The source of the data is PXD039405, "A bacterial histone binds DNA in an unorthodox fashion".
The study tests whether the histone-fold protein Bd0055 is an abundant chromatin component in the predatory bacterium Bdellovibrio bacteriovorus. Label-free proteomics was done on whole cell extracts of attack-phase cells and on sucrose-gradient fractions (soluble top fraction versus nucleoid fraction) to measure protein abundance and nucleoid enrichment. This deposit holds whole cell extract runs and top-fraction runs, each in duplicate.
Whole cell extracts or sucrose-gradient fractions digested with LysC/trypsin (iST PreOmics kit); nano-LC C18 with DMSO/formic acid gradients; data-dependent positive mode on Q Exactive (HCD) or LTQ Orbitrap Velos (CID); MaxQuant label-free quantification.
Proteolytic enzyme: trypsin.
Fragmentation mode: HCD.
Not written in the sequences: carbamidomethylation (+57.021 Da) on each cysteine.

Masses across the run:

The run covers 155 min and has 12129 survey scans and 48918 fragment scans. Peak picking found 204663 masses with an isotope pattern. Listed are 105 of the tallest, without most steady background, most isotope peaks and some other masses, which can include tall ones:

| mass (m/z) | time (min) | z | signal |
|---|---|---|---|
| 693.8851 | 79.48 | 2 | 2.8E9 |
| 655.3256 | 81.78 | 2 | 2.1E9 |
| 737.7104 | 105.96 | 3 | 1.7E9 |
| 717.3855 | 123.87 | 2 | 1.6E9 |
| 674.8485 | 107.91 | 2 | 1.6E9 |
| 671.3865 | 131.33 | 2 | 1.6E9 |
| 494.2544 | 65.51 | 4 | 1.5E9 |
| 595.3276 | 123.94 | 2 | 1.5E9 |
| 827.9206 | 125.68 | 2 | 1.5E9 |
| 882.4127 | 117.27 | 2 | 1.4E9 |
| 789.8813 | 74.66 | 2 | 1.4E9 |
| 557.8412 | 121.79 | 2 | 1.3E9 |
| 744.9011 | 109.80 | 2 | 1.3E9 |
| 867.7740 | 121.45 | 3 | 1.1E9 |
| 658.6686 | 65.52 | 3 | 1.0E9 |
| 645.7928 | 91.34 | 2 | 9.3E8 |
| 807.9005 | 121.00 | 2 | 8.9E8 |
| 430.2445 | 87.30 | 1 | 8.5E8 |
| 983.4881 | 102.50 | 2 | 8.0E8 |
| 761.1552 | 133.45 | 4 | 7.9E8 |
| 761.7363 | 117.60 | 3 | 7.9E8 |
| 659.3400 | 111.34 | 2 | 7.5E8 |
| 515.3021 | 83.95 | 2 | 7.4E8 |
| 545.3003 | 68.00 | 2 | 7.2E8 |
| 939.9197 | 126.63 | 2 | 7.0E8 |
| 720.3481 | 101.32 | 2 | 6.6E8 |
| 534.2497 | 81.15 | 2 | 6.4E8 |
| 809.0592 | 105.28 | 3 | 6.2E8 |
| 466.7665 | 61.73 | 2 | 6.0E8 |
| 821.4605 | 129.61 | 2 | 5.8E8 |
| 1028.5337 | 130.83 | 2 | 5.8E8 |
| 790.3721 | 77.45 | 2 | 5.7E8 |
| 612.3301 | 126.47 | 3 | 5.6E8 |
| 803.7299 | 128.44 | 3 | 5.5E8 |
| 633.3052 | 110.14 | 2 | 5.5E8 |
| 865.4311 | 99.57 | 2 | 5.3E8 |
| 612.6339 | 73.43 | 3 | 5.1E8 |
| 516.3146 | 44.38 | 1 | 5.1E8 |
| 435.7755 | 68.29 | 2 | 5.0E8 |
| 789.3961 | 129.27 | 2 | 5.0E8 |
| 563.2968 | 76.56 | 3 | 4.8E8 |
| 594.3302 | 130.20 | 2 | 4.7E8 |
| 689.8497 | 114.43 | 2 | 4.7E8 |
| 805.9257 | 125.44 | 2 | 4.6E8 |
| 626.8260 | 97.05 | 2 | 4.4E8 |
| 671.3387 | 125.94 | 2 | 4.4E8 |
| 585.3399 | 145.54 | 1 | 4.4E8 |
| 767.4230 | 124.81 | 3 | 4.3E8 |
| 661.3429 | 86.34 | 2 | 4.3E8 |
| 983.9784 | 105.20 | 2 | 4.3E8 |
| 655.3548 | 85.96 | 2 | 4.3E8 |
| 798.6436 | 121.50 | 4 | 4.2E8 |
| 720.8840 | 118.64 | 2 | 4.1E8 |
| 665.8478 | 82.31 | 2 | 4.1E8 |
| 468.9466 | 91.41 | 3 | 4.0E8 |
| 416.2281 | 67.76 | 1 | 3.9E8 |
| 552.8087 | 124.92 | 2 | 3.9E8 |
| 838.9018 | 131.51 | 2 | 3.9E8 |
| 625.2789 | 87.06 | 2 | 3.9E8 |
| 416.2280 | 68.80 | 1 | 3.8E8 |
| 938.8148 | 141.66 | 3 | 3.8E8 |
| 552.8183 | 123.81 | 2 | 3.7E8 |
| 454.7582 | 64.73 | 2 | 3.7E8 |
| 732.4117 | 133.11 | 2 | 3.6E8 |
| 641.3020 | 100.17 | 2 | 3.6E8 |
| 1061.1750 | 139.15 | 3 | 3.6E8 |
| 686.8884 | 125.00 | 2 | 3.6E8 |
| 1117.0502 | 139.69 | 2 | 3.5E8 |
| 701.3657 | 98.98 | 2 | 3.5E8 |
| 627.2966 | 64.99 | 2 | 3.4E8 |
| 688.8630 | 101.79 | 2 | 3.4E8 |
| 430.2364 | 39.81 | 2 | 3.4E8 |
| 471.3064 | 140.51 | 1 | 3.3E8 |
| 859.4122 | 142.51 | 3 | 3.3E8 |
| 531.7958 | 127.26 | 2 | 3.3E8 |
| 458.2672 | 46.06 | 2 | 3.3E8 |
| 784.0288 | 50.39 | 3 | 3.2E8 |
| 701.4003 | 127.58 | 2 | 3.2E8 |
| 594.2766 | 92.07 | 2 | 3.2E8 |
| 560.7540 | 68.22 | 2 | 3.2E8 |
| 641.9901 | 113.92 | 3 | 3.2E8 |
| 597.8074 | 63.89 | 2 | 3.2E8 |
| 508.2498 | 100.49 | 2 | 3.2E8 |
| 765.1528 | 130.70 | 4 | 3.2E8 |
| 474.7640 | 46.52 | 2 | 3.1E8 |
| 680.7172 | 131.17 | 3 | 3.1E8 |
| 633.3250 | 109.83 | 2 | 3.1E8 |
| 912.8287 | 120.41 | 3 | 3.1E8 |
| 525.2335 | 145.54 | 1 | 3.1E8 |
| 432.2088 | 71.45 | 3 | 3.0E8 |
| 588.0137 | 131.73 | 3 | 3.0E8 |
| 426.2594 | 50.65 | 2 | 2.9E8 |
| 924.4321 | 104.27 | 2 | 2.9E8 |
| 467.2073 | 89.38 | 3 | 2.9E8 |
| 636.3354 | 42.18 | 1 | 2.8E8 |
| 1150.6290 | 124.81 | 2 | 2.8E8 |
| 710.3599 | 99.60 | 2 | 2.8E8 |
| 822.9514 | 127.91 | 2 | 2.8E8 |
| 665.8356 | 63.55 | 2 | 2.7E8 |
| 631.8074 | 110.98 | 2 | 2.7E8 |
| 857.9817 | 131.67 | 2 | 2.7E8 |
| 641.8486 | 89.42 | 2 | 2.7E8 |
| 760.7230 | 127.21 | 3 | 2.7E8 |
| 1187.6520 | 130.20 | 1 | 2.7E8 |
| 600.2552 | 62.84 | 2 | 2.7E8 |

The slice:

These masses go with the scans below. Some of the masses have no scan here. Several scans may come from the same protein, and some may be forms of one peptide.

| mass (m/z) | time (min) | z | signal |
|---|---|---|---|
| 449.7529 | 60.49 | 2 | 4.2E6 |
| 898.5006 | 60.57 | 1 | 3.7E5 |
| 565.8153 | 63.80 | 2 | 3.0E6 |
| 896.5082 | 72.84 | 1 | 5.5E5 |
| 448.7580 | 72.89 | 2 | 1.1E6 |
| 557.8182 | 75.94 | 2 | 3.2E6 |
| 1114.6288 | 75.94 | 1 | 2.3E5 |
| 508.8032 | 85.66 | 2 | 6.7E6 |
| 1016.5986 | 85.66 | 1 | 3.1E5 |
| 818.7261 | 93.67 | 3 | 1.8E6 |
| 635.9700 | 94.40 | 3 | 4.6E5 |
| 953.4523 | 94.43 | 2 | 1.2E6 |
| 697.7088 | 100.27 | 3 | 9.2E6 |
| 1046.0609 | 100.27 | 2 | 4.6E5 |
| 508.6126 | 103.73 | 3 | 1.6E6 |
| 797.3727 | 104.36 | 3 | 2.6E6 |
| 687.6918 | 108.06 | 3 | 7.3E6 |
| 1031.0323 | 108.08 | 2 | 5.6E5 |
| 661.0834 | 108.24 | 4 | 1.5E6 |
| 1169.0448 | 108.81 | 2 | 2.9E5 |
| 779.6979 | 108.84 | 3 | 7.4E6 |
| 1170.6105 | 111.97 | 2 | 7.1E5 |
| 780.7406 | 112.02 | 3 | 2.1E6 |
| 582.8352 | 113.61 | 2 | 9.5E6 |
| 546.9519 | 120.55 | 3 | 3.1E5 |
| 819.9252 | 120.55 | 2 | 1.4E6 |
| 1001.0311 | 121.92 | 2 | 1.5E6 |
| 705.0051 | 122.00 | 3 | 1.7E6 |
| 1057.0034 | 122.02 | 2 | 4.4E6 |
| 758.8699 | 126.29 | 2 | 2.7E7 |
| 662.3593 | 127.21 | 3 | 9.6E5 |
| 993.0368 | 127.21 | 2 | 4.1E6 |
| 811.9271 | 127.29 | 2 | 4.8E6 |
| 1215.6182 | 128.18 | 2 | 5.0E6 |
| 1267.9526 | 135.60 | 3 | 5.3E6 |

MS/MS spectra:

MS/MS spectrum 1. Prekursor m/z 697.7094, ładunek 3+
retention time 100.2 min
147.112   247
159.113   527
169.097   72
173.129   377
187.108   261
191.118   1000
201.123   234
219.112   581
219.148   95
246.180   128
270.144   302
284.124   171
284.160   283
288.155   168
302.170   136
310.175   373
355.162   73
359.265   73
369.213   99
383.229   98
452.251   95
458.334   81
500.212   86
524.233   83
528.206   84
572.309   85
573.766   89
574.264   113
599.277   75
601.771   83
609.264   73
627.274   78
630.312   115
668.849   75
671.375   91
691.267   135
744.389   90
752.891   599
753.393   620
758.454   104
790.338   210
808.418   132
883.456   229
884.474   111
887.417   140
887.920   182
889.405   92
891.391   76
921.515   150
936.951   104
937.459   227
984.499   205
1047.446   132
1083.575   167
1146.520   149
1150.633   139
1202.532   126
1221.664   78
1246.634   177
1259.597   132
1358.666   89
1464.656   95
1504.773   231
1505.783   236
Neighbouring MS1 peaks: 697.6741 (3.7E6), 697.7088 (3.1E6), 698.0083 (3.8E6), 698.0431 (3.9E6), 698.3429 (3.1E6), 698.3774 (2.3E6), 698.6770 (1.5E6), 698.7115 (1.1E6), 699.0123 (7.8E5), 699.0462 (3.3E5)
First choice: SVTVTVPADATQYHYVIVK
Chance of being right: 0.99
Lower-ranked matches: nothing close
Ions assigned:
- 753.393: y13^2 isotope
- 752.891: y13^2
- 159.113: a2
- 270.144: b3-H2O
- 284.160: internal TVT-H2O
- 187.108: b2
- 147.112: y1
- 1505.783: y13 isotope
- 1504.773: y13
- 284.124: internal PAD
- 288.155: b3
- 921.515: y7
- 1150.633: y9
- 302.170: internal TVT
- 246.180: y2
- 758.454: y6
- 369.213: b4-H2O
- 458.334: y4
- 1221.664: y10
- 668.849: y11^2
- 359.265: y3
- 355.162: internal PADA
- 169.097: b2-H2O
Likely interfering peptide: AFVSSDTHYVTPDVYVYK [z=3] - b2 219.112, y2 310.175, y4 572.309, y5 671.375, y7 883.456, y8 984.499, y9 1083.575, y10 1246.634

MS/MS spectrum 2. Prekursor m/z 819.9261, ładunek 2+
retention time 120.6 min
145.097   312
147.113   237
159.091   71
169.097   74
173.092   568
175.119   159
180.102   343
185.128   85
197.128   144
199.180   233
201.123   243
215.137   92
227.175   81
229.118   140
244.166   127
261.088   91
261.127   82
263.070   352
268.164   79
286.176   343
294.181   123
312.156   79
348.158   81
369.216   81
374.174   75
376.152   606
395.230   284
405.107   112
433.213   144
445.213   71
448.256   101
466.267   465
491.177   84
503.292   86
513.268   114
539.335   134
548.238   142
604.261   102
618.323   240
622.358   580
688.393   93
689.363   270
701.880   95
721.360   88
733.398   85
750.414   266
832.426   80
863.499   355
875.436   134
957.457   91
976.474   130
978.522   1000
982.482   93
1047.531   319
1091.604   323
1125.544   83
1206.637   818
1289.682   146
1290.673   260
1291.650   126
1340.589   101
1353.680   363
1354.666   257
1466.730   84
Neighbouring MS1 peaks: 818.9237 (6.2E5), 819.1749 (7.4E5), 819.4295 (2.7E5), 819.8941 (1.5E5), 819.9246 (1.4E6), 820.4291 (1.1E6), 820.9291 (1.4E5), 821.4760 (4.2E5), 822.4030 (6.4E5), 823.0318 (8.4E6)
First choice: TAIM[+15.9949]DIDIQGVATFK
Chance of being right: 0.99
Lower-ranked matches: nothing close
Ions assigned:
- 978.522: y9
- 1206.637: y11
- 376.152: internal IM[+15.9949]D
- 622.358: y6
- 173.092: b2
- 466.267: y4
- 1353.680: y12
- 863.499: y8
- 263.070: internal M[+15.9949]D
- 286.176: b3
- 1091.604: y10
- 145.097: a2
- 395.230: y3
- 750.414: y7
- 201.123: internal DI-CO
- 147.113: y1
- 1289.682: y12-CH4SO
- 433.213: b4
- 548.238: b5
- 229.118: internal DI
- 294.181: y2
- 448.256: y4-H2O
- 185.128: internal AI
- 733.398: y7-NH3
- 491.177: internal M[+15.9949]DID
- 261.127: internal IM[+15.9949]
- 369.216: b4-CH4SO
- 268.164: b3-H2O

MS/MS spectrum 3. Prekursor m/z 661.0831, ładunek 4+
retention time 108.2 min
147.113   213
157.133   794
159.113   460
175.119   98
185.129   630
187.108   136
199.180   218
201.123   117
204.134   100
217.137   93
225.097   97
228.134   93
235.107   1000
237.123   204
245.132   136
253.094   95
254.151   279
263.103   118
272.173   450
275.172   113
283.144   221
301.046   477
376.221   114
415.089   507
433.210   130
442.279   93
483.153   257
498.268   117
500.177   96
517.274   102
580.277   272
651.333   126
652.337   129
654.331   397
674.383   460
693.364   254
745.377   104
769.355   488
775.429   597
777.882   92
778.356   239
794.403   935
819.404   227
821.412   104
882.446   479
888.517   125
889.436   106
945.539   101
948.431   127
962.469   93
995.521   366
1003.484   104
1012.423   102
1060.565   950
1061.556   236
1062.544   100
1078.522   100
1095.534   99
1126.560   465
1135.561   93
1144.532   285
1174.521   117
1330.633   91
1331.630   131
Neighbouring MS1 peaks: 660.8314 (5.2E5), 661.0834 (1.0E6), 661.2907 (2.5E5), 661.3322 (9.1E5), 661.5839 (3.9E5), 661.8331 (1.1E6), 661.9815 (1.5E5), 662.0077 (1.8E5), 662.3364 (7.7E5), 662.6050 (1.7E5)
First choice: LASVTYIDHSVGDGVMLLDHQQNK selected as M+1
Chance of being right: 0.90
Lower-ranked matches: nothing close
Ions assigned:
- 157.133: a2
- 185.129: b2
- 769.355: y6
- 882.446: y7
- 1126.560: y9
- 654.331: y5
- 995.521: y8
- 254.151: b3-H2O
- 819.404: y22^3
- 147.113: y1
- 433.210: y7-NH3^2
- 498.268: y8^2
- 889.436: y16^2
- 1003.484: y18^2
- 517.274: y4
- 1062.544: b20^2
- 1135.561: y20^2

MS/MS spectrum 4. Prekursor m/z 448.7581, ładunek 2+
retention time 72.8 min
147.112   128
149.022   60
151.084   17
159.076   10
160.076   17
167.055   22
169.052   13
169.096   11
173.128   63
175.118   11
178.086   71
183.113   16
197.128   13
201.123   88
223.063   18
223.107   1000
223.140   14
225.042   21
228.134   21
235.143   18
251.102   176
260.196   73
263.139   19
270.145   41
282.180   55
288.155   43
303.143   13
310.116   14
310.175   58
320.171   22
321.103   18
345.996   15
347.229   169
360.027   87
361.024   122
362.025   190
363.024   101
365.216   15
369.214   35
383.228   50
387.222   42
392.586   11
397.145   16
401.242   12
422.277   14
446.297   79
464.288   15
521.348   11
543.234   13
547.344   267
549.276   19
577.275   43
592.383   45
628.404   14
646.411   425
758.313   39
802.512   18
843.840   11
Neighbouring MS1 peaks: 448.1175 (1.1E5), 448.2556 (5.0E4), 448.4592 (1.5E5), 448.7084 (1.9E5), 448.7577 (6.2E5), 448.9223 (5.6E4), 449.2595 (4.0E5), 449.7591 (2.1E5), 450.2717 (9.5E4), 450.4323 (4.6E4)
First choice: SYVTVSLK
Chance of being right: 0.99
Lower-ranked matches: nothing close
Ions assigned:
- 223.107: a2
- 646.411: y6
- 547.344: y5
- 251.102: b2
- 347.229: y3
- 147.112: y1
- 201.123: internal VT
- 446.297: y4
- 260.196: y2
- 173.128: internal VT-CO
- 288.155: internal TVS
- 387.222: internal VTVS
- 270.145: internal TVS-H2O
- 263.139: internal YV
- 235.143: internal YV-CO
- 183.113: internal VT-H2O
- 628.404: y6-H2O
Likely interfering peptide: VQGEEPLAVFKK [z=3] - b2 228.134, y3 422.277, y4 521.348, y5 592.383, y7 802.512

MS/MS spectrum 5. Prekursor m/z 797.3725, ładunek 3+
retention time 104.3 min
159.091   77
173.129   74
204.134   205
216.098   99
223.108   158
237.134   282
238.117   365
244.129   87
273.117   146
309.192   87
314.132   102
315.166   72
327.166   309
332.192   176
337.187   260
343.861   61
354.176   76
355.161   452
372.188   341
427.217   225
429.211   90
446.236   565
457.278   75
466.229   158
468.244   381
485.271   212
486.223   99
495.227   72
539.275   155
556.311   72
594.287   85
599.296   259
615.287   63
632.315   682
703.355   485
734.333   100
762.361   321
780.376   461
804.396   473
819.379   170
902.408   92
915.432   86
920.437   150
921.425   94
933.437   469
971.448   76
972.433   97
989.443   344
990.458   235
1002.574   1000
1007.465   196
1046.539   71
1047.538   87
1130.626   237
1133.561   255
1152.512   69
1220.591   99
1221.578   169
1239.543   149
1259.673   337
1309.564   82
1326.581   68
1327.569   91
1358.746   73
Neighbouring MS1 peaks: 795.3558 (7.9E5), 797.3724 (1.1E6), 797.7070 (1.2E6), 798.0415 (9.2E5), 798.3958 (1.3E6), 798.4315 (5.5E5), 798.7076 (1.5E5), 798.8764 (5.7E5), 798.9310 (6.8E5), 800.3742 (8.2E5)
First choice: VHTNFYGTSYSSLETAWNQGK
Chance of being right: 0.99
Lower-ranked matches: nothing close
Ions assigned:
- 632.315: y5
- 446.236: y4
- 703.355: y6
- 804.396: y7
- 933.437: y8
- 989.443: b9-H2O
- 762.361: b6
- 237.134: b2
- 599.296: b5
- 1133.561: y10
- 204.134: y2
- 1007.465: b9
- 332.192: y3
- 819.379: b7
- 920.437: b8
- 1239.543: b11-H2O
- 216.098: internal TN
- 1220.591: y11
- 902.408: b8-H2O
- 1327.569: b12-NH3
- 429.211: y4-NH3
- 1047.538: y9 isotope
- 915.432: y8-H2O
- 159.091: immonium W
- 495.227: b9-H2O^2
- 315.166: y3-NH3
- 1046.539: y9
- 1152.512: b10-H2O
- 1326.581: b12-H2O
- 615.287: y5-NH3

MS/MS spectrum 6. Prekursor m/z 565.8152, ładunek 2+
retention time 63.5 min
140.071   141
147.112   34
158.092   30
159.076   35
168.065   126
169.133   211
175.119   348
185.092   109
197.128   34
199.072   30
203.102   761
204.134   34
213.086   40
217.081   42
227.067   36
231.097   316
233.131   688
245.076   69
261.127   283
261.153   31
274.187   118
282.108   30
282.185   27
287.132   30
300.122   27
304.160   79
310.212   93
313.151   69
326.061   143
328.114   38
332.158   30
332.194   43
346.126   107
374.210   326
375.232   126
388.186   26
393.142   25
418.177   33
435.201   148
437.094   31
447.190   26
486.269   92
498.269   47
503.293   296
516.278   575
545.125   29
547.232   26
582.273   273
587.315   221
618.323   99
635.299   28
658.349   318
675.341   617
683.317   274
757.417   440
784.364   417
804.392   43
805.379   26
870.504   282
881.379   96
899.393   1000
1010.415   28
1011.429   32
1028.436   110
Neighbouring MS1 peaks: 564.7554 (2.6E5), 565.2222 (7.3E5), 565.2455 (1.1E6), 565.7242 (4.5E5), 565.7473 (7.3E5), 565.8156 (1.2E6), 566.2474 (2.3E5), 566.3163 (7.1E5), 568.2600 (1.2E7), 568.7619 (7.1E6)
First choice: M[+15.9949]IIVAAPSGAGK
Chance of being right: 0.99
Lower-ranked matches: nothing close
Ions assigned:
- 233.131: a2
- 516.278: y6
- 757.417: y9
- 374.210: b3
- 658.349: y8
- 261.127: b2
- 870.504: y10
- 587.315: y7
- 310.212: b3-CH4SO
- 313.151: internal APSG
- 498.269: y6-H2O
- 332.194: y4
- 204.134: y2
- 147.112: y1
- 197.128: b2-CH4SO
Likely interfering peptide: TEDTTFMER [z=2] - y1 175.119, b2 231.097, y2 304.160, b3 346.126, y3 435.201, y4 582.273, y5 683.317, y6 784.364, y7 899.393, y8 1028.436

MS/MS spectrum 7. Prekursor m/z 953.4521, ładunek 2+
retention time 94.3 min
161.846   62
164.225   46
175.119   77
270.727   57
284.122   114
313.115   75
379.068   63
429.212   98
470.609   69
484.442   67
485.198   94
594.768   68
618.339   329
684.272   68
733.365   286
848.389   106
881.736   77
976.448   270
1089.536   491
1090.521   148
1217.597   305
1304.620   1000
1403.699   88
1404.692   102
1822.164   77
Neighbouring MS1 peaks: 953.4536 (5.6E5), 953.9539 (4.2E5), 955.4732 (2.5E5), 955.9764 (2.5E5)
First choice: ATENSVSQLQDDGTWVR
Chance of being right: 0.99
Lower-ranked matches: nothing close
Ions assigned:
- 1304.620: y11
- 1089.536: y9
- 618.339: y5
- 1217.597: y10
- 733.365: y6
- 976.448: y8
- 284.122: b3-H2O
- 848.389: y7
- 1404.692: y12 isotope
- 485.198: b5-H2O
- 1403.699: y12
- 175.119: y1

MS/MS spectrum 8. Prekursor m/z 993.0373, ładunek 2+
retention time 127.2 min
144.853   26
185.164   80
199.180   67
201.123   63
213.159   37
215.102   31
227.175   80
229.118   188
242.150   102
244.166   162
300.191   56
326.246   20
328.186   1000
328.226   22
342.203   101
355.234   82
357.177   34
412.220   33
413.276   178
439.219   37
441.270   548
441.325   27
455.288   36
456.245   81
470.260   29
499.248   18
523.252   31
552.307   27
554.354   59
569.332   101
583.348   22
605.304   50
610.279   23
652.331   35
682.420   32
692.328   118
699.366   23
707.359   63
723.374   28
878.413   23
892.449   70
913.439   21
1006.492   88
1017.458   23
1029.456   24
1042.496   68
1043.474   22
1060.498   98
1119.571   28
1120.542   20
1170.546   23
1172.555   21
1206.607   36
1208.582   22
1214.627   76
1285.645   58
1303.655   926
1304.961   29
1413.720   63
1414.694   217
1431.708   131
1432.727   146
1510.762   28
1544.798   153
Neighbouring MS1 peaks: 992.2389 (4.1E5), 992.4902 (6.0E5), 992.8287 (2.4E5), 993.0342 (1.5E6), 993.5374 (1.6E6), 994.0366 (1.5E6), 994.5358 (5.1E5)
First choice: IDVIIQPSLNSLSTMEPK
Chance of being right: 0.99
Lower-ranked matches: nothing close
Ions assigned:
- 328.186: b3
- 1303.655: y12
- 441.270: b4
- 1414.694: y13-NH3
- 229.118: b2
- 413.276: a4
- 244.166: y2
- 1544.798: y14
- 1431.708: y13
- 692.328: y6
- 242.150: internal IQ
- 1006.492: y9
- 355.234: internal IIQ
- 227.175: internal II
- 185.164: internal VI-CO
- 892.449: y8
- 199.180: internal II-CO
- 707.359: y13-H2O^2
- 201.123: a2
- 554.354: b5
- 1285.645: y12-H2O
- 300.191: a3
- 213.159: internal VI
- 1206.607: y11
- 652.331: y12^2
- 412.220: internal PSLN
- 682.420: b6
- 215.102: internal DV
- 1119.571: y10
- 326.246: internal VII
- 499.248: internal PSLNS

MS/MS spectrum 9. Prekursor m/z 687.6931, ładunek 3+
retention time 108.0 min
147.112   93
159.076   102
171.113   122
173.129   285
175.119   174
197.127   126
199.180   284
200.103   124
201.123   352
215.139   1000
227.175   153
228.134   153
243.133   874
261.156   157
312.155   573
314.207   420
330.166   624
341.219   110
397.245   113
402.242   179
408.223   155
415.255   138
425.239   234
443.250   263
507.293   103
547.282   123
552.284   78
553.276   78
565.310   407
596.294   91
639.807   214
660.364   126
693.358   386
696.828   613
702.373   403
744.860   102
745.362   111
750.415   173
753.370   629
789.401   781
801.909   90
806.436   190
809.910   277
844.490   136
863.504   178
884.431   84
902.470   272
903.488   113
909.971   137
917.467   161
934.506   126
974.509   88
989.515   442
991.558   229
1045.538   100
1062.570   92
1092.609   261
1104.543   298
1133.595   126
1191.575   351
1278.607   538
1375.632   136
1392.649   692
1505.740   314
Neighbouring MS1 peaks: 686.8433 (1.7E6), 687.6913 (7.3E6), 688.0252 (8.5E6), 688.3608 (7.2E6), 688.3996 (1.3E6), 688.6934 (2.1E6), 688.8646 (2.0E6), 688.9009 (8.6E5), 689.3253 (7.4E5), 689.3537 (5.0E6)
First choice: IESLIINSSDSLSHYNLR
Chance of being right: 0.99
Lower-ranked matches: nothing close
Ions assigned:
- 215.139: a2
- 243.133: b2
- 789.401: y6
- 1392.649: y12
- 753.370: y13^2
- 330.166: b3
- 696.828: y12^2
- 312.155: b3-H2O
- 1278.607: y11
- 989.515: y8
- 314.207: internal SLI
- 565.310: y4
- 702.373: y5
- 201.123: internal SL
- 1191.575: y10
- 1505.740: y13
- 1104.543: y9
- 173.129: internal SL-CO
- 199.180: internal LI-CO
- 809.910: y14^2
- 443.250: b4
- 425.239: b4-H2O
- 639.807: y11^2
- 402.242: y3
- 175.119: y1
- 227.175: internal LI
- 228.134: internal IN
- 415.255: a4
- 909.971: y16^2
- 1375.632: y12-NH3
- 745.362: y13-NH3^2 isotope
- 341.219: internal IIN
- 744.860: y13-NH3^2
- 596.294: y10^2
Likely interfering peptide: VAITQLNAYIAAK [z=2] - y1 147.112, b2 171.113, y7 750.415, y8 863.504, y9 991.558, y10 1092.609

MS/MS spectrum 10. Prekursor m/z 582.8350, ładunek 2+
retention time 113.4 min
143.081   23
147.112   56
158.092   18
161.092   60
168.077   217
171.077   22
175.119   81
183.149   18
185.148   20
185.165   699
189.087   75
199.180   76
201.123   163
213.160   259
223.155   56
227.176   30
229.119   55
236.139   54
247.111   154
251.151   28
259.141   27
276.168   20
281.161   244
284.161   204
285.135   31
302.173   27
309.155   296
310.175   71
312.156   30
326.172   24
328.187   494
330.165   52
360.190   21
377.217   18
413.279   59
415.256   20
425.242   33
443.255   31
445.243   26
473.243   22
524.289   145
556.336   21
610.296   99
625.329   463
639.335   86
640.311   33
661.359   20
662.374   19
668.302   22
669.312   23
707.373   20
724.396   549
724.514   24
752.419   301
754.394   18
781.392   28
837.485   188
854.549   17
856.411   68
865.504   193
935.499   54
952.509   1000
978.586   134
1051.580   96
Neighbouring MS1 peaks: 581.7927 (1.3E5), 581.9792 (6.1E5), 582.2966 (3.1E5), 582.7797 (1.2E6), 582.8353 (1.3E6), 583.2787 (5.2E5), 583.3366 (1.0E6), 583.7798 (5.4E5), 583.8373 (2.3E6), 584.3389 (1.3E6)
First choice: LVDIVTFTTR
Chance of being right: 0.99
Lower-ranked matches: nothing close
Ions assigned:
- 952.509: y8
- 185.165: a2
- 724.396: y6
- 328.187: b3
- 625.329: y5
- 213.160: b2
- 837.485: y7
- 201.123: internal VT
- 524.289: y4
- 1051.580: y9
- 175.119: y1
- 310.175: b3-H2O
- 229.119: internal DI
- 259.141: y2-NH3
- 360.190: y3-NH3
- 707.373: y6-NH3
- 276.168: y2
- 158.092: y1-NH3
- 377.217: y3

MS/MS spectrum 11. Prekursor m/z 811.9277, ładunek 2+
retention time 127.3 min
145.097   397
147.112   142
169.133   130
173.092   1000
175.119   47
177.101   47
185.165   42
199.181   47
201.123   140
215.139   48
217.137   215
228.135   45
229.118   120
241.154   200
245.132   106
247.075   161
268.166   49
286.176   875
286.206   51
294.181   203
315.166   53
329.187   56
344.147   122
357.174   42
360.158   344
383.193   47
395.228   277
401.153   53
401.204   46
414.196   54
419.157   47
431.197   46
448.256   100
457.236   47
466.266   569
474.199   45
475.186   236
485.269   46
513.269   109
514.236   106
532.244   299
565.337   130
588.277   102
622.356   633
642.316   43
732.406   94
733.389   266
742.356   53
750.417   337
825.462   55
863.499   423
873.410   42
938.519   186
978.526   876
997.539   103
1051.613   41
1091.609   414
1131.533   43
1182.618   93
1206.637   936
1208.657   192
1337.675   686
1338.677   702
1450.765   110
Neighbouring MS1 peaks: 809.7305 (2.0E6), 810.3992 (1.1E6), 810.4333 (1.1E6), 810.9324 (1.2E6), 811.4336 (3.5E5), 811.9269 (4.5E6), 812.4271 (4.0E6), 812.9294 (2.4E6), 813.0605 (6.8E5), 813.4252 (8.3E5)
Compared with scan 2, the neutral mass is about 16.00 Da lighter. Recurring here: that scan's y3, y4, y6, y7, y8, y9, y10 and y11. Moved by the same mass: scan 2's b5 to 532.244, y12 to 1337.675.
First choice: TAIMDIDIQGVATFK
Chance of being right: 0.99
Lower-ranked matches: nothing close
Ions assigned:
- 173.092: b2
- 1206.637: y11
- 978.526: y9
- 286.176: b3
- 1338.677: y12 isotope
- 1337.675: y12
- 622.356: y6
- 466.266: y4
- 863.499: y8
- 1091.609: y10
- 145.097: a2
- 360.158: internal IMD
- 750.417: y7
- 532.244: b5
- 395.228: y3
- 733.389: y7-NH3
- 475.186: internal MDID
- 217.137: internal IM-CO
- 294.181: y2
- 247.075: internal MD
- 147.112: y1
- 201.123: internal DI-CO
- 565.337: y5
- 344.147: internal DID
- 229.118: internal DI
- 1450.765: y13
- 245.132: internal IM
- 514.236: b5-H2O
- 448.256: y4-H2O
- 732.406: y7-H2O
- 414.196: internal DIQG
- 268.166: b3-H2O
- 431.197: internal AIMD
- 228.135: internal GVA
- 357.174: internal DIQ

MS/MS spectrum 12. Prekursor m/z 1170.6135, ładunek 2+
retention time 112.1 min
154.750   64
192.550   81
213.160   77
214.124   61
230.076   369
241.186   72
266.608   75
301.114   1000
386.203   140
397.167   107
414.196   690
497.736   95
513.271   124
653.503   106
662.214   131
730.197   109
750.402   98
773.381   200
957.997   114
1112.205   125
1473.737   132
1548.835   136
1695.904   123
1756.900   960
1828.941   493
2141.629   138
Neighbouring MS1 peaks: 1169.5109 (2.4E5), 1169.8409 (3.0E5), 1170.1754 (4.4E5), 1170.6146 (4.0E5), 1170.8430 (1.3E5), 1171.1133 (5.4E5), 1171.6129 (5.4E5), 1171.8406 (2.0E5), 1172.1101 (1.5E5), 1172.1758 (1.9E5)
First choice: DNAIVAPSVTLNTATVTNNPEAK
Chance of being right: 0.90
Lower-ranked matches: nothing close
Ions assigned:
- 301.114: b3
- 1756.900: y17
- 414.196: b4
- 230.076: b2
- 773.381: y7
- 386.203: a4
- 1473.737: y14
- 513.271: b5
- 397.167: b4-NH3
- 213.160: internal IV

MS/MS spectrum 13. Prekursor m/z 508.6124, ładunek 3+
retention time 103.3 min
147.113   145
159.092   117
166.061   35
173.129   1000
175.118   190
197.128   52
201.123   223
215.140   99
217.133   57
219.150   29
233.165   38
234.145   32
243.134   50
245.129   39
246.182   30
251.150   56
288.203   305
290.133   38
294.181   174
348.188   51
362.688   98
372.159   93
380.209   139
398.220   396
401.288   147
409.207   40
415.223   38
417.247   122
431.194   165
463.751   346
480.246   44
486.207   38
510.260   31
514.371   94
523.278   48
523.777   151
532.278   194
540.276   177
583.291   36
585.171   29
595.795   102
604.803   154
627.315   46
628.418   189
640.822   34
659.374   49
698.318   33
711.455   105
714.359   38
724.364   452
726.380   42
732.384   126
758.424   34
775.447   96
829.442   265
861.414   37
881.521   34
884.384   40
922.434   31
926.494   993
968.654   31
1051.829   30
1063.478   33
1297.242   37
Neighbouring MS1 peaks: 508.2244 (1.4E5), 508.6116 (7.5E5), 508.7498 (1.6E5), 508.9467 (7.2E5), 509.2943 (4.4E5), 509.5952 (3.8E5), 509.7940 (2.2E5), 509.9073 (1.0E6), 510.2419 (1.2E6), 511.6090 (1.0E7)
First choice: TVFIHPPSIDELR
Chance of being right: 0.99
Lower-ranked matches: nothing close
Ions assigned:
- 173.129: a2
- 926.494: y8
- 398.220: internal FIH
- 463.751: y8^2
- 288.203: y2
- 829.442: y7
- 201.123: b2
- 532.278: y4
- 175.118: y1
- 523.777: y9-NH3^2
- 732.384: y6
- 417.247: y3
- 215.140: internal EL-CO
- 251.150: internal IH
- 348.188: b3
- 243.134: internal EL
- 523.278: y9-H2O^2
- 415.223: y7^2

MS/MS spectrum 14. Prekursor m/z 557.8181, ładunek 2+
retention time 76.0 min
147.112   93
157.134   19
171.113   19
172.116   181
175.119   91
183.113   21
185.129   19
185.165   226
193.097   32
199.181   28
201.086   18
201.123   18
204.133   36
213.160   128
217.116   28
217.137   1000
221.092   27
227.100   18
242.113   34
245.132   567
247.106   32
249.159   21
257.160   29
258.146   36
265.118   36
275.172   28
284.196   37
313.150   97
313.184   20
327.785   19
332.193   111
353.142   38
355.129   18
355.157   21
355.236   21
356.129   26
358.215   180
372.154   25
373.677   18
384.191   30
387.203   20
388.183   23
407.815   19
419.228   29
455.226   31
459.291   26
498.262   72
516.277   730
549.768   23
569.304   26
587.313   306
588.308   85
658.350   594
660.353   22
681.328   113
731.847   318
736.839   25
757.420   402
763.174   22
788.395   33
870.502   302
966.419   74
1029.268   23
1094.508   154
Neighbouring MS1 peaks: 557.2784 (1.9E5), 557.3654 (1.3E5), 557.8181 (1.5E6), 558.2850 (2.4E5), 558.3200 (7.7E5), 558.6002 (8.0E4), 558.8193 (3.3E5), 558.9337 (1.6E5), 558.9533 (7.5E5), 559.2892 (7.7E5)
Compared with scan 6, this peptide measures about 15.99 Da lighter. Recurring here: scan 6's y1, y2, y4, y6, y7, y8, y9 and y10. Moved by the same mass: that scan's b2 to 245.132, b3 to 358.215.
First choice: MIIVAAPSGAGK
Chance of being right: 0.99
Lower-ranked matches: nothing close
Ions assigned:
- 217.137: a2
- 516.277: y6
- 658.350: y8
- 245.132: b2
- 757.420: y9
- 587.313: y7
- 870.502: y10
- 185.165: internal IV-CO
- 358.215: b3
- 213.160: internal IV
- 332.193: y4
- 313.150: internal APSG
- 147.112: y1
- 498.262: y6-H2O
- 284.196: internal IVA
- 204.133: y2
- 258.146: y3-NH3
- 242.113: internal PSG
- 419.228: y5
- 257.160: y3-H2O
- 275.172: y3
- 569.304: y7-H2O
- 355.236: internal IVAA
- 171.113: internal VA

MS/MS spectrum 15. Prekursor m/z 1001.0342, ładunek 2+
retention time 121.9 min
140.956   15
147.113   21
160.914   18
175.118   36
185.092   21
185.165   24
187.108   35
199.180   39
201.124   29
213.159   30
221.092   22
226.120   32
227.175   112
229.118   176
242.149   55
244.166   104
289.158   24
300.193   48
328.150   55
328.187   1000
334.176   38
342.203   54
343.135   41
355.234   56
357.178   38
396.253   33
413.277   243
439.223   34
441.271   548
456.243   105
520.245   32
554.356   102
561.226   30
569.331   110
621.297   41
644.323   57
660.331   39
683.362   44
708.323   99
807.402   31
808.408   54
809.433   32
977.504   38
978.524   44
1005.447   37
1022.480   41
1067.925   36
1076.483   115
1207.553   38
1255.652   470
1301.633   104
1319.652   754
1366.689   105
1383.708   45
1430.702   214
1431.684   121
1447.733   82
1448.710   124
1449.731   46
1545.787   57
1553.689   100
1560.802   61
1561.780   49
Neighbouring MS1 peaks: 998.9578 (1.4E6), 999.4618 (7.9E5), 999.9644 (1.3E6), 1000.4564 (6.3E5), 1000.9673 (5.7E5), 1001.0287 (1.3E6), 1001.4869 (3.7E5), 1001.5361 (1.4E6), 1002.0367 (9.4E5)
Against scan 8, this peptide measures about 15.99 Da heavier. Recurring here: that scan's b2, b3, b4, b5 and y2. Moved by the same mass, divided by the ion's charge: scan 8's y6 to 708.323, y9 to 1022.480, y12 to 1319.652, y12^2 to 660.331, y14 to 1560.802.
First choice: IDVIIQPSLNSLSTM[+15.9949]EPK
Chance of being right: 0.99
Lower-ranked matches: nothing close
Ions assigned:
- 328.187: b3
- 1319.652: y12
- 441.271: b4
- 1255.652: y12-CH4SO
- 413.277: a4
- 229.118: b2
- 227.175: internal II
- 456.243: y4-CH4SO
- 244.166: y2
- 1301.633: y12-H2O
- 554.356: b5
- 708.323: y6
- 1560.802: y14
- 644.323: y6-CH4SO
- 355.234: internal IIQ
- 242.149: internal IQ
- 300.193: a3
- 1383.708: y13-CH4SO
- 1022.480: y9
- 621.297: y5
- 199.180: internal II-CO
- 660.331: y12^2
- 520.245: y4
- 226.120: internal QP
- 213.159: internal VI
- 201.124: a2
- 185.165: internal VI-CO
- 185.092: internal PS
- 147.113: y1

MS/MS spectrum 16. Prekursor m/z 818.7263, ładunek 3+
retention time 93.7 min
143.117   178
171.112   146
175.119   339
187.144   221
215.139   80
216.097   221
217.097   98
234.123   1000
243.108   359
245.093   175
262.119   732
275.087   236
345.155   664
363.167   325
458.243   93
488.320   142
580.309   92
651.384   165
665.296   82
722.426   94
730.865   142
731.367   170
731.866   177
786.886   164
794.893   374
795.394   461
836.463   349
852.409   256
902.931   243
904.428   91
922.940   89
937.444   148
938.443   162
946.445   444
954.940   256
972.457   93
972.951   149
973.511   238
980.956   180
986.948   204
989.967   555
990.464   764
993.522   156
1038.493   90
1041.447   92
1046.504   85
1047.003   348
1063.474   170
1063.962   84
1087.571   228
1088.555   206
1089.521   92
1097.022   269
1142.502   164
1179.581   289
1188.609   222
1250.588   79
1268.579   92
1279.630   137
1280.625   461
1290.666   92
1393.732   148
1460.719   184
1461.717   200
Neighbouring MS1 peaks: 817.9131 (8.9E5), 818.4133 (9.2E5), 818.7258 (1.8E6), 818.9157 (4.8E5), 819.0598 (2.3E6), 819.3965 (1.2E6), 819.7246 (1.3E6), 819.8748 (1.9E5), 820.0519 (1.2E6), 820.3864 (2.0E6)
First choice: NFTLSSTDGAGNTTNHNAYSLIR
Chance of being right: 0.99
Lower-ranked matches: nothing close
Ions assigned:
- 234.123: a2
- 990.464: y19^2 isotope
- 262.119: b2
- 345.155: b3-H2O
- 989.967: y19^2
- 795.394: y15^2 isotope
- 946.445: y18^2
- 794.893: y15^2
- 243.108: internal AGN
- 836.463: y7
- 175.119: y1
- 363.167: b3
- 1097.022: y21^2
- 852.409: y16^2
- 902.931: y17^2
- 973.511: y8
- 1087.571: y9
- 1188.609: y10
- 216.097: internal NT
- 187.144: internal TL-CO
- 1461.717: y13 isotope
- 1460.719: y13
- 980.956: y19-H2O^2
- 731.866: y13^2 2nd isotope
- 245.093: b2-NH3
- 731.367: y13^2 isotope
- 651.384: y5
- 937.444: y18-H2O^2
- 488.320: y4
- 730.865: y13^2
- 722.426: y6
- 458.243: b4-H2O
- 1046.504: y20^2
- 215.139: internal TL

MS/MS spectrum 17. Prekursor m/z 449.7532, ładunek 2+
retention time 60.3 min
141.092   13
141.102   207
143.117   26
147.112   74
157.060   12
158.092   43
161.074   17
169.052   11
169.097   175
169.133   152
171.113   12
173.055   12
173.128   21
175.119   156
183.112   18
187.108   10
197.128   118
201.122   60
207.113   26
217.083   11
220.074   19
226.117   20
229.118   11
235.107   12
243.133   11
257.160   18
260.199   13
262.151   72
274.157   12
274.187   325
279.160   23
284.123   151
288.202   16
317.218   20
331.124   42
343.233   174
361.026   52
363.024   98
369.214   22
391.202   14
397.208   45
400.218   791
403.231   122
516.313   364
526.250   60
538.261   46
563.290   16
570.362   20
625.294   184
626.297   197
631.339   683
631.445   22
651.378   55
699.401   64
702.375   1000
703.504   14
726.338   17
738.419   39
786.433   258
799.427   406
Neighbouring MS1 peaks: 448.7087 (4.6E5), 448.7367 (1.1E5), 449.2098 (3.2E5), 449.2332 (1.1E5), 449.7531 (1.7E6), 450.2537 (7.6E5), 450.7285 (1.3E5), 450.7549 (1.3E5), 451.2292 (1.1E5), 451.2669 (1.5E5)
First choice: VPADIEVR
Chance of being right: 0.99
Lower-ranked matches: nothing close
Ions assigned:
- 702.375: y6
- 400.218: y7^2
- 631.339: y5
- 799.427: y7
- 516.313: y4
- 274.187: y2
- 141.102: internal PA-CO
- 169.097: internal PA
- 175.119: y1
- 169.133: a2
- 284.123: internal PAD
- 403.231: y3
- 197.128: b2
- 201.122: internal DI-CO
- 526.250: internal PADIE
- 397.208: internal PADI
- 158.092: y1-NH3
- 257.160: y2-NH3
- 229.118: internal DI
- 243.133: internal IE

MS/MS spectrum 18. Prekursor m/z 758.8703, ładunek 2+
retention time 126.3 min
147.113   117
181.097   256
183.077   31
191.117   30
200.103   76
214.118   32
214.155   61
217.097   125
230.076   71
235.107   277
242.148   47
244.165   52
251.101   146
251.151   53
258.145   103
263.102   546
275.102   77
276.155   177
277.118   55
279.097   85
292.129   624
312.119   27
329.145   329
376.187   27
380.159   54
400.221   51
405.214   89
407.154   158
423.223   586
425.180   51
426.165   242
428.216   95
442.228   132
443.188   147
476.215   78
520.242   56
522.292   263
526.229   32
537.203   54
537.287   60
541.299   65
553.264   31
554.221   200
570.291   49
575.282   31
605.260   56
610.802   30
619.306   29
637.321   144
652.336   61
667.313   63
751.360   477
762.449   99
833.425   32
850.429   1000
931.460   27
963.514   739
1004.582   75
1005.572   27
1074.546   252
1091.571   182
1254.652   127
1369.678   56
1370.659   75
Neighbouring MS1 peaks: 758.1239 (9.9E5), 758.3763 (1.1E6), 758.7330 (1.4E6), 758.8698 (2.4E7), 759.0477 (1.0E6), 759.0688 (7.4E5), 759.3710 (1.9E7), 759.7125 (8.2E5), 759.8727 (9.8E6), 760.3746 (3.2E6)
First choice: FDYQIVNDVFEK
Chance of being right: 0.99
Lower-ranked matches: nothing close
Ions assigned:
- 850.429: y7
- 963.514: y8
- 292.129: internal YQ
- 423.223: y3
- 263.102: b2
- 751.360: y6
- 329.145: internal VND
- 235.107: a2
- 522.292: y4
- 1074.546: y9-NH3
- 426.165: b3
- 554.221: b4
- 1091.571: y9
- 276.155: y2
- 407.154: internal DYQ
- 251.101: internal DY-CO
- 637.321: y5
- 442.228: internal IVND
- 147.113: y1
- 258.145: y2-H2O
- 428.216: internal VNDV
- 405.214: y3-H2O
- 279.097: internal DY
- 476.215: internal NDVF
- 230.076: internal ND
- 667.313: b5
- 214.155: internal QI-CO
- 537.287: y9-H2O^2
- 1369.678: y11
- 520.242: internal DYQI
- 277.118: internal FE
- 537.203: b4-NH3
- 242.148: internal QI
- 214.118: internal VN
- 526.229: a4
- 619.306: y5-H2O
- 376.187: y6^2

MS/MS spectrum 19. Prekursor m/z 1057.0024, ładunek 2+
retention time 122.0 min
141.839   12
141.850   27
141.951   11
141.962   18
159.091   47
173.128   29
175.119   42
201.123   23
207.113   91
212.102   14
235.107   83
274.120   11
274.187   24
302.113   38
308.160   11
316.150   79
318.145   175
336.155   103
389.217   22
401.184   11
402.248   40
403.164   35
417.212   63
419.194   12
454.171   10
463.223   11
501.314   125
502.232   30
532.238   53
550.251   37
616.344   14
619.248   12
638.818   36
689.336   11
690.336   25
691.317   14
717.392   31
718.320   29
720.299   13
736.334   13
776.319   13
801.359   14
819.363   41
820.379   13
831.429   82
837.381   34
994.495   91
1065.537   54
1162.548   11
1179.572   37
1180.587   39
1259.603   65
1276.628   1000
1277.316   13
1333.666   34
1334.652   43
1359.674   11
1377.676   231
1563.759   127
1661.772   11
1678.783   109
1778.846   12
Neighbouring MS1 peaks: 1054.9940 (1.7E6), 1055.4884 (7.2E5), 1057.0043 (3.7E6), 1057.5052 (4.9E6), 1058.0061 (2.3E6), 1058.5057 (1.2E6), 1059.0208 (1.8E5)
First choice: SFTVDWTPNAYNTDVQVR
Chance of being right: 0.99
Lower-ranked matches: nothing close
Ions assigned:
- 1276.628: y11
- 1377.676: y12
- 318.145: b3-H2O
- 1563.759: y13
- 501.314: y4
- 1678.783: y14
- 336.155: b3
- 207.113: a2
- 994.495: y8
- 235.107: b2
- 831.429: y7
- 316.150: internal TVD
- 1259.603: y11-NH3
- 417.212: b4-H2O
- 1065.537: y9
- 532.238: b5-H2O
- 159.091: immonium W
- 175.119: y1
- 819.363: b7-H2O
- 402.248: y3
- 302.113: internal DW
- 550.251: b5
- 1179.572: y10
- 638.818: y11^2
- 403.164: internal DWT
- 837.381: b7
- 717.392: y6
- 502.232: internal TVDW
- 718.320: b6-H2O
- 173.128: internal TV-CO
- 274.187: y2
- 201.123: internal TV
- 212.102: internal PN
- 616.344: y5
- 736.334: b6
- 308.160: a3
- 401.184: internal VDW
- 1359.674: y12-H2O
- 1162.548: y10-NH3
- 274.120: internal DW-CO
- 689.336: y12^2
- 1661.772: y14-NH3

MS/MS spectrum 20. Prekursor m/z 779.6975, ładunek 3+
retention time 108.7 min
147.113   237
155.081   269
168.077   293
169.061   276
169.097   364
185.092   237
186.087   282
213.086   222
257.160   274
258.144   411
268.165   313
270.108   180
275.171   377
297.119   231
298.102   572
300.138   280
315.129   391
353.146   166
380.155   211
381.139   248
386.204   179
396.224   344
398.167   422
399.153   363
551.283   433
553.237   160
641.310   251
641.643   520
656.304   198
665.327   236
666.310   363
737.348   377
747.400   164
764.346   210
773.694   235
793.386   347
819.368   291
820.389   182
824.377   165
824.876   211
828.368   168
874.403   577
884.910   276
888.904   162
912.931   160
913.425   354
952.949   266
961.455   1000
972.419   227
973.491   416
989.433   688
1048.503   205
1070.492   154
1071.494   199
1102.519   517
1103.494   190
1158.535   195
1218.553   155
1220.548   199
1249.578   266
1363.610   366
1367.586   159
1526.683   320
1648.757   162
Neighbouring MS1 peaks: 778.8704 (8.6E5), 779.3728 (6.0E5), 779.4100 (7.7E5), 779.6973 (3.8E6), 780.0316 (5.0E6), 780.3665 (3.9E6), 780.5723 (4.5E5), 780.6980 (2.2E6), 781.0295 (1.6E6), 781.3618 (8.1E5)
First choice: QGETPGLQYNFIDHADFEQK
Chance of being right: 0.99
Lower-ranked matches: nothing close
Ions assigned:
- 961.455: y16^2
- 989.433: y8
- 874.403: y7
- 298.102: b3-NH3
- 1102.519: y9
- 551.283: y4
- 398.167: b4-H2O
- 258.144: y2-NH3
- 315.129: b3
- 737.348: y6
- 275.171: y2
- 1363.610: y11
- 666.310: y5
- 399.153: b4-NH3
- 793.386: b8-H2O
- 396.224: internal PGLQ
- 1526.683: y12
- 268.165: internal PGL
- 168.077: b2-H2O
- 819.368: y13-NH3^2
- 186.087: b2
- 884.910: b16-H2O^2
- 169.061: b2-NH3
- 257.160: y2-H2O
- 155.081: internal PG
- 952.949: y16-NH3^2
- 1249.578: y10
- 147.113: y1
- 665.327: b7-H2O
- 773.694: parent-H2O^3
- 297.119: b3-H2O
- 1071.494: b10-H2O isotope
- 386.204: y3-H2O
- 553.237: internal QYNF
- 912.931: y15^2
- 1218.553: b11-NH3
- 1070.492: b10-H2O

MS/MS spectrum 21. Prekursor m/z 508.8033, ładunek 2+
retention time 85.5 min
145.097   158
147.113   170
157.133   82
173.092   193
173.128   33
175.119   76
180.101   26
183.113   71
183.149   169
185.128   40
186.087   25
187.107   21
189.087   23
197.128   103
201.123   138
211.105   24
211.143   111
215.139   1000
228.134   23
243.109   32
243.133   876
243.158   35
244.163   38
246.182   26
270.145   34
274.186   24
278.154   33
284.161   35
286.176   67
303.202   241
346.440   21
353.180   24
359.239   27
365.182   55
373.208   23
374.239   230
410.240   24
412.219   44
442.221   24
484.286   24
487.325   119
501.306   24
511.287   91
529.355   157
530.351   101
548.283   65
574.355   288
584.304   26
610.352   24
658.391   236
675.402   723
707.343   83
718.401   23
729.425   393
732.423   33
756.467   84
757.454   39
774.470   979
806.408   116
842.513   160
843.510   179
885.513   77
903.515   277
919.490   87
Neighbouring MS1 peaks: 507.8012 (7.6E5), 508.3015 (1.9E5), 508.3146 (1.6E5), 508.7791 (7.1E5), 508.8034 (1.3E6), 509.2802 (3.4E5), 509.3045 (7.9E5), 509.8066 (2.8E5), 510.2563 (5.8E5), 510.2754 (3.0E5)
First choice: LEVTSLAGVK
Chance of being right: 0.99
Lower-ranked matches: nothing close
Ions assigned:
- 215.139: a2
- 774.470: y8
- 243.133: b2
- 675.402: y7
- 574.355: y6
- 903.515: y9
- 303.202: y3
- 374.239: y4
- 147.113: y1
- 201.123: internal VT
- 487.325: y5
- 756.467: y8-H2O
- 157.133: internal LA-CO
- 183.113: internal VT-H2O
- 286.176: y3-NH3
- 185.128: internal LA
- 244.163: y5^2
- 173.128: internal VT-CO
- 246.182: y2
- 189.087: internal TS
- 373.208: internal TSLA
- 228.134: internal AGV

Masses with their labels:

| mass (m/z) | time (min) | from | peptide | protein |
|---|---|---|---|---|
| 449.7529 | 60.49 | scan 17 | VPADIEVR | gmk |
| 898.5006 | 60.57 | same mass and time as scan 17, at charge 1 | VPADIEVR | gmk |
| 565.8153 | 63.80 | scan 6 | M[+15.9949]IIVAAPSGAGK | gmk |
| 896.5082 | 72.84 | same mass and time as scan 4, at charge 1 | SYVTVSLK | Putative hemagglutinin/hemolysin-related protein (Q6MR86) |
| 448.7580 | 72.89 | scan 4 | SYVTVSLK | Putative hemagglutinin/hemolysin-related protein (Q6MR86) |
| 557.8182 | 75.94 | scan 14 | MIIVAAPSGAGK | gmk |
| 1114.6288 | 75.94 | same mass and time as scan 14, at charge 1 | MIIVAAPSGAGK | gmk |
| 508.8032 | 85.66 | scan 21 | LEVTSLAGVK | Putative hemagglutinin/hemolysin-related protein (Q6MR86) |
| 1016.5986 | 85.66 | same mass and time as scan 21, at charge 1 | LEVTSLAGVK | Putative hemagglutinin/hemolysin-related protein (Q6MR86) |
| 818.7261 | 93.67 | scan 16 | NFTLSSTDGAGNTTNHNAYSLIR | Putative hemagglutinin/hemolysin-related protein (Q6MR86) |
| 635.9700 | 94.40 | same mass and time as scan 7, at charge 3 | ATENSVSQLQDDGTWVR | Putative hemagglutinin/hemolysin-related protein (Q6MR86) |
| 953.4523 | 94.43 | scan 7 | ATENSVSQLQDDGTWVR | Putative hemagglutinin/hemolysin-related protein (Q6MR86) |
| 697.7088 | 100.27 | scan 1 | SVTVTVPADATQYHYVIVK | Putative hemagglutinin/hemolysin-related protein (Q6MR86) |
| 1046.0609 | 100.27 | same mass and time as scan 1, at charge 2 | SVTVTVPADATQYHYVIVK | Putative hemagglutinin/hemolysin-related protein (Q6MR86) |
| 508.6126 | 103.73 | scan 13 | TVFIHPPSIDELR | gmk |
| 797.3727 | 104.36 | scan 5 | VHTNFYGTSYSSLETAWNQGK | gmk |
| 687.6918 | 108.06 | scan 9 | IESLIINSSDSLSHYNLR | Putative hemagglutinin/hemolysin-related protein (Q6MR86) |
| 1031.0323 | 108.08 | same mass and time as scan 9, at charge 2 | IESLIINSSDSLSHYNLR | Putative hemagglutinin/hemolysin-related protein (Q6MR86) |
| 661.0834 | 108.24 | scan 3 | LASVTYIDHSVGDGVMLLDHQQNK selected as M+1 | Putative hemagglutinin/hemolysin-related protein (Q6MR86) |
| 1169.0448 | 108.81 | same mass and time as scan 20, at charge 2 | QGETPGLQYNFIDHADFEQK | gmk |
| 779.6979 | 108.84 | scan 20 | QGETPGLQYNFIDHADFEQK | gmk |
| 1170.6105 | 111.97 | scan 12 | DNAIVAPSVTLNTATVTNNPEAK | Putative hemagglutinin/hemolysin-related protein (Q6MR86) |
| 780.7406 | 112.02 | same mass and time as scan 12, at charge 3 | DNAIVAPSVTLNTATVTNNPEAK | Putative hemagglutinin/hemolysin-related protein (Q6MR86) |
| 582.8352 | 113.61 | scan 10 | LVDIVTFTTR | gmk |
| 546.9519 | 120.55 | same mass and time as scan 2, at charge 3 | TAIM[+15.9949]DIDIQGVATFK | gmk |
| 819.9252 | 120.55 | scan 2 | TAIM[+15.9949]DIDIQGVATFK | gmk |
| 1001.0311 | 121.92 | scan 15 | IDVIIQPSLNSLSTM[+15.9949]EPK | Putative hemagglutinin/hemolysin-related protein (Q6MR86) |
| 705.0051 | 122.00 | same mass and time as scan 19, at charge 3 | SFTVDWTPNAYNTDVQVR | Putative hemagglutinin/hemolysin-related protein (Q6MR86) |
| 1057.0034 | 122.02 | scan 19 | SFTVDWTPNAYNTDVQVR | Putative hemagglutinin/hemolysin-related protein (Q6MR86) |
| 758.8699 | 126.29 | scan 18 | FDYQIVNDVFEK | gmk |
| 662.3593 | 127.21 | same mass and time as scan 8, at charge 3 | IDVIIQPSLNSLSTMEPK | Putative hemagglutinin/hemolysin-related protein (Q6MR86) |
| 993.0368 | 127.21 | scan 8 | IDVIIQPSLNSLSTMEPK | Putative hemagglutinin/hemolysin-related protein (Q6MR86) |
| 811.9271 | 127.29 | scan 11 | TAIMDIDIQGVATFK | gmk |
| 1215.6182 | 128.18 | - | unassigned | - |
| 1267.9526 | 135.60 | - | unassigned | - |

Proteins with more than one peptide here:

- Scans 1, 3, 4, 7, 8, 9, 12, 15, 16, 19 and 21: 10 peptides of Putative hemagglutinin/hemolysin-related protein (Bd0209, Q6MR86). These scans cover residues 43-60, 70-87, 116-125, 254-272, 401-446, 589-606, 654-661, 1178-1194 and 1265-1288 of its 1617 residues.
- Scans 2, 5, 6, 10, 11, 13, 14, 17, 18 and 20: 8 peptides of Guanylate kinase (gmk, P60549). These scans cover residues 5-16, 30-39, 43-62, 74-109, 117-129, 139-146 and 160-171 of its 185 residues.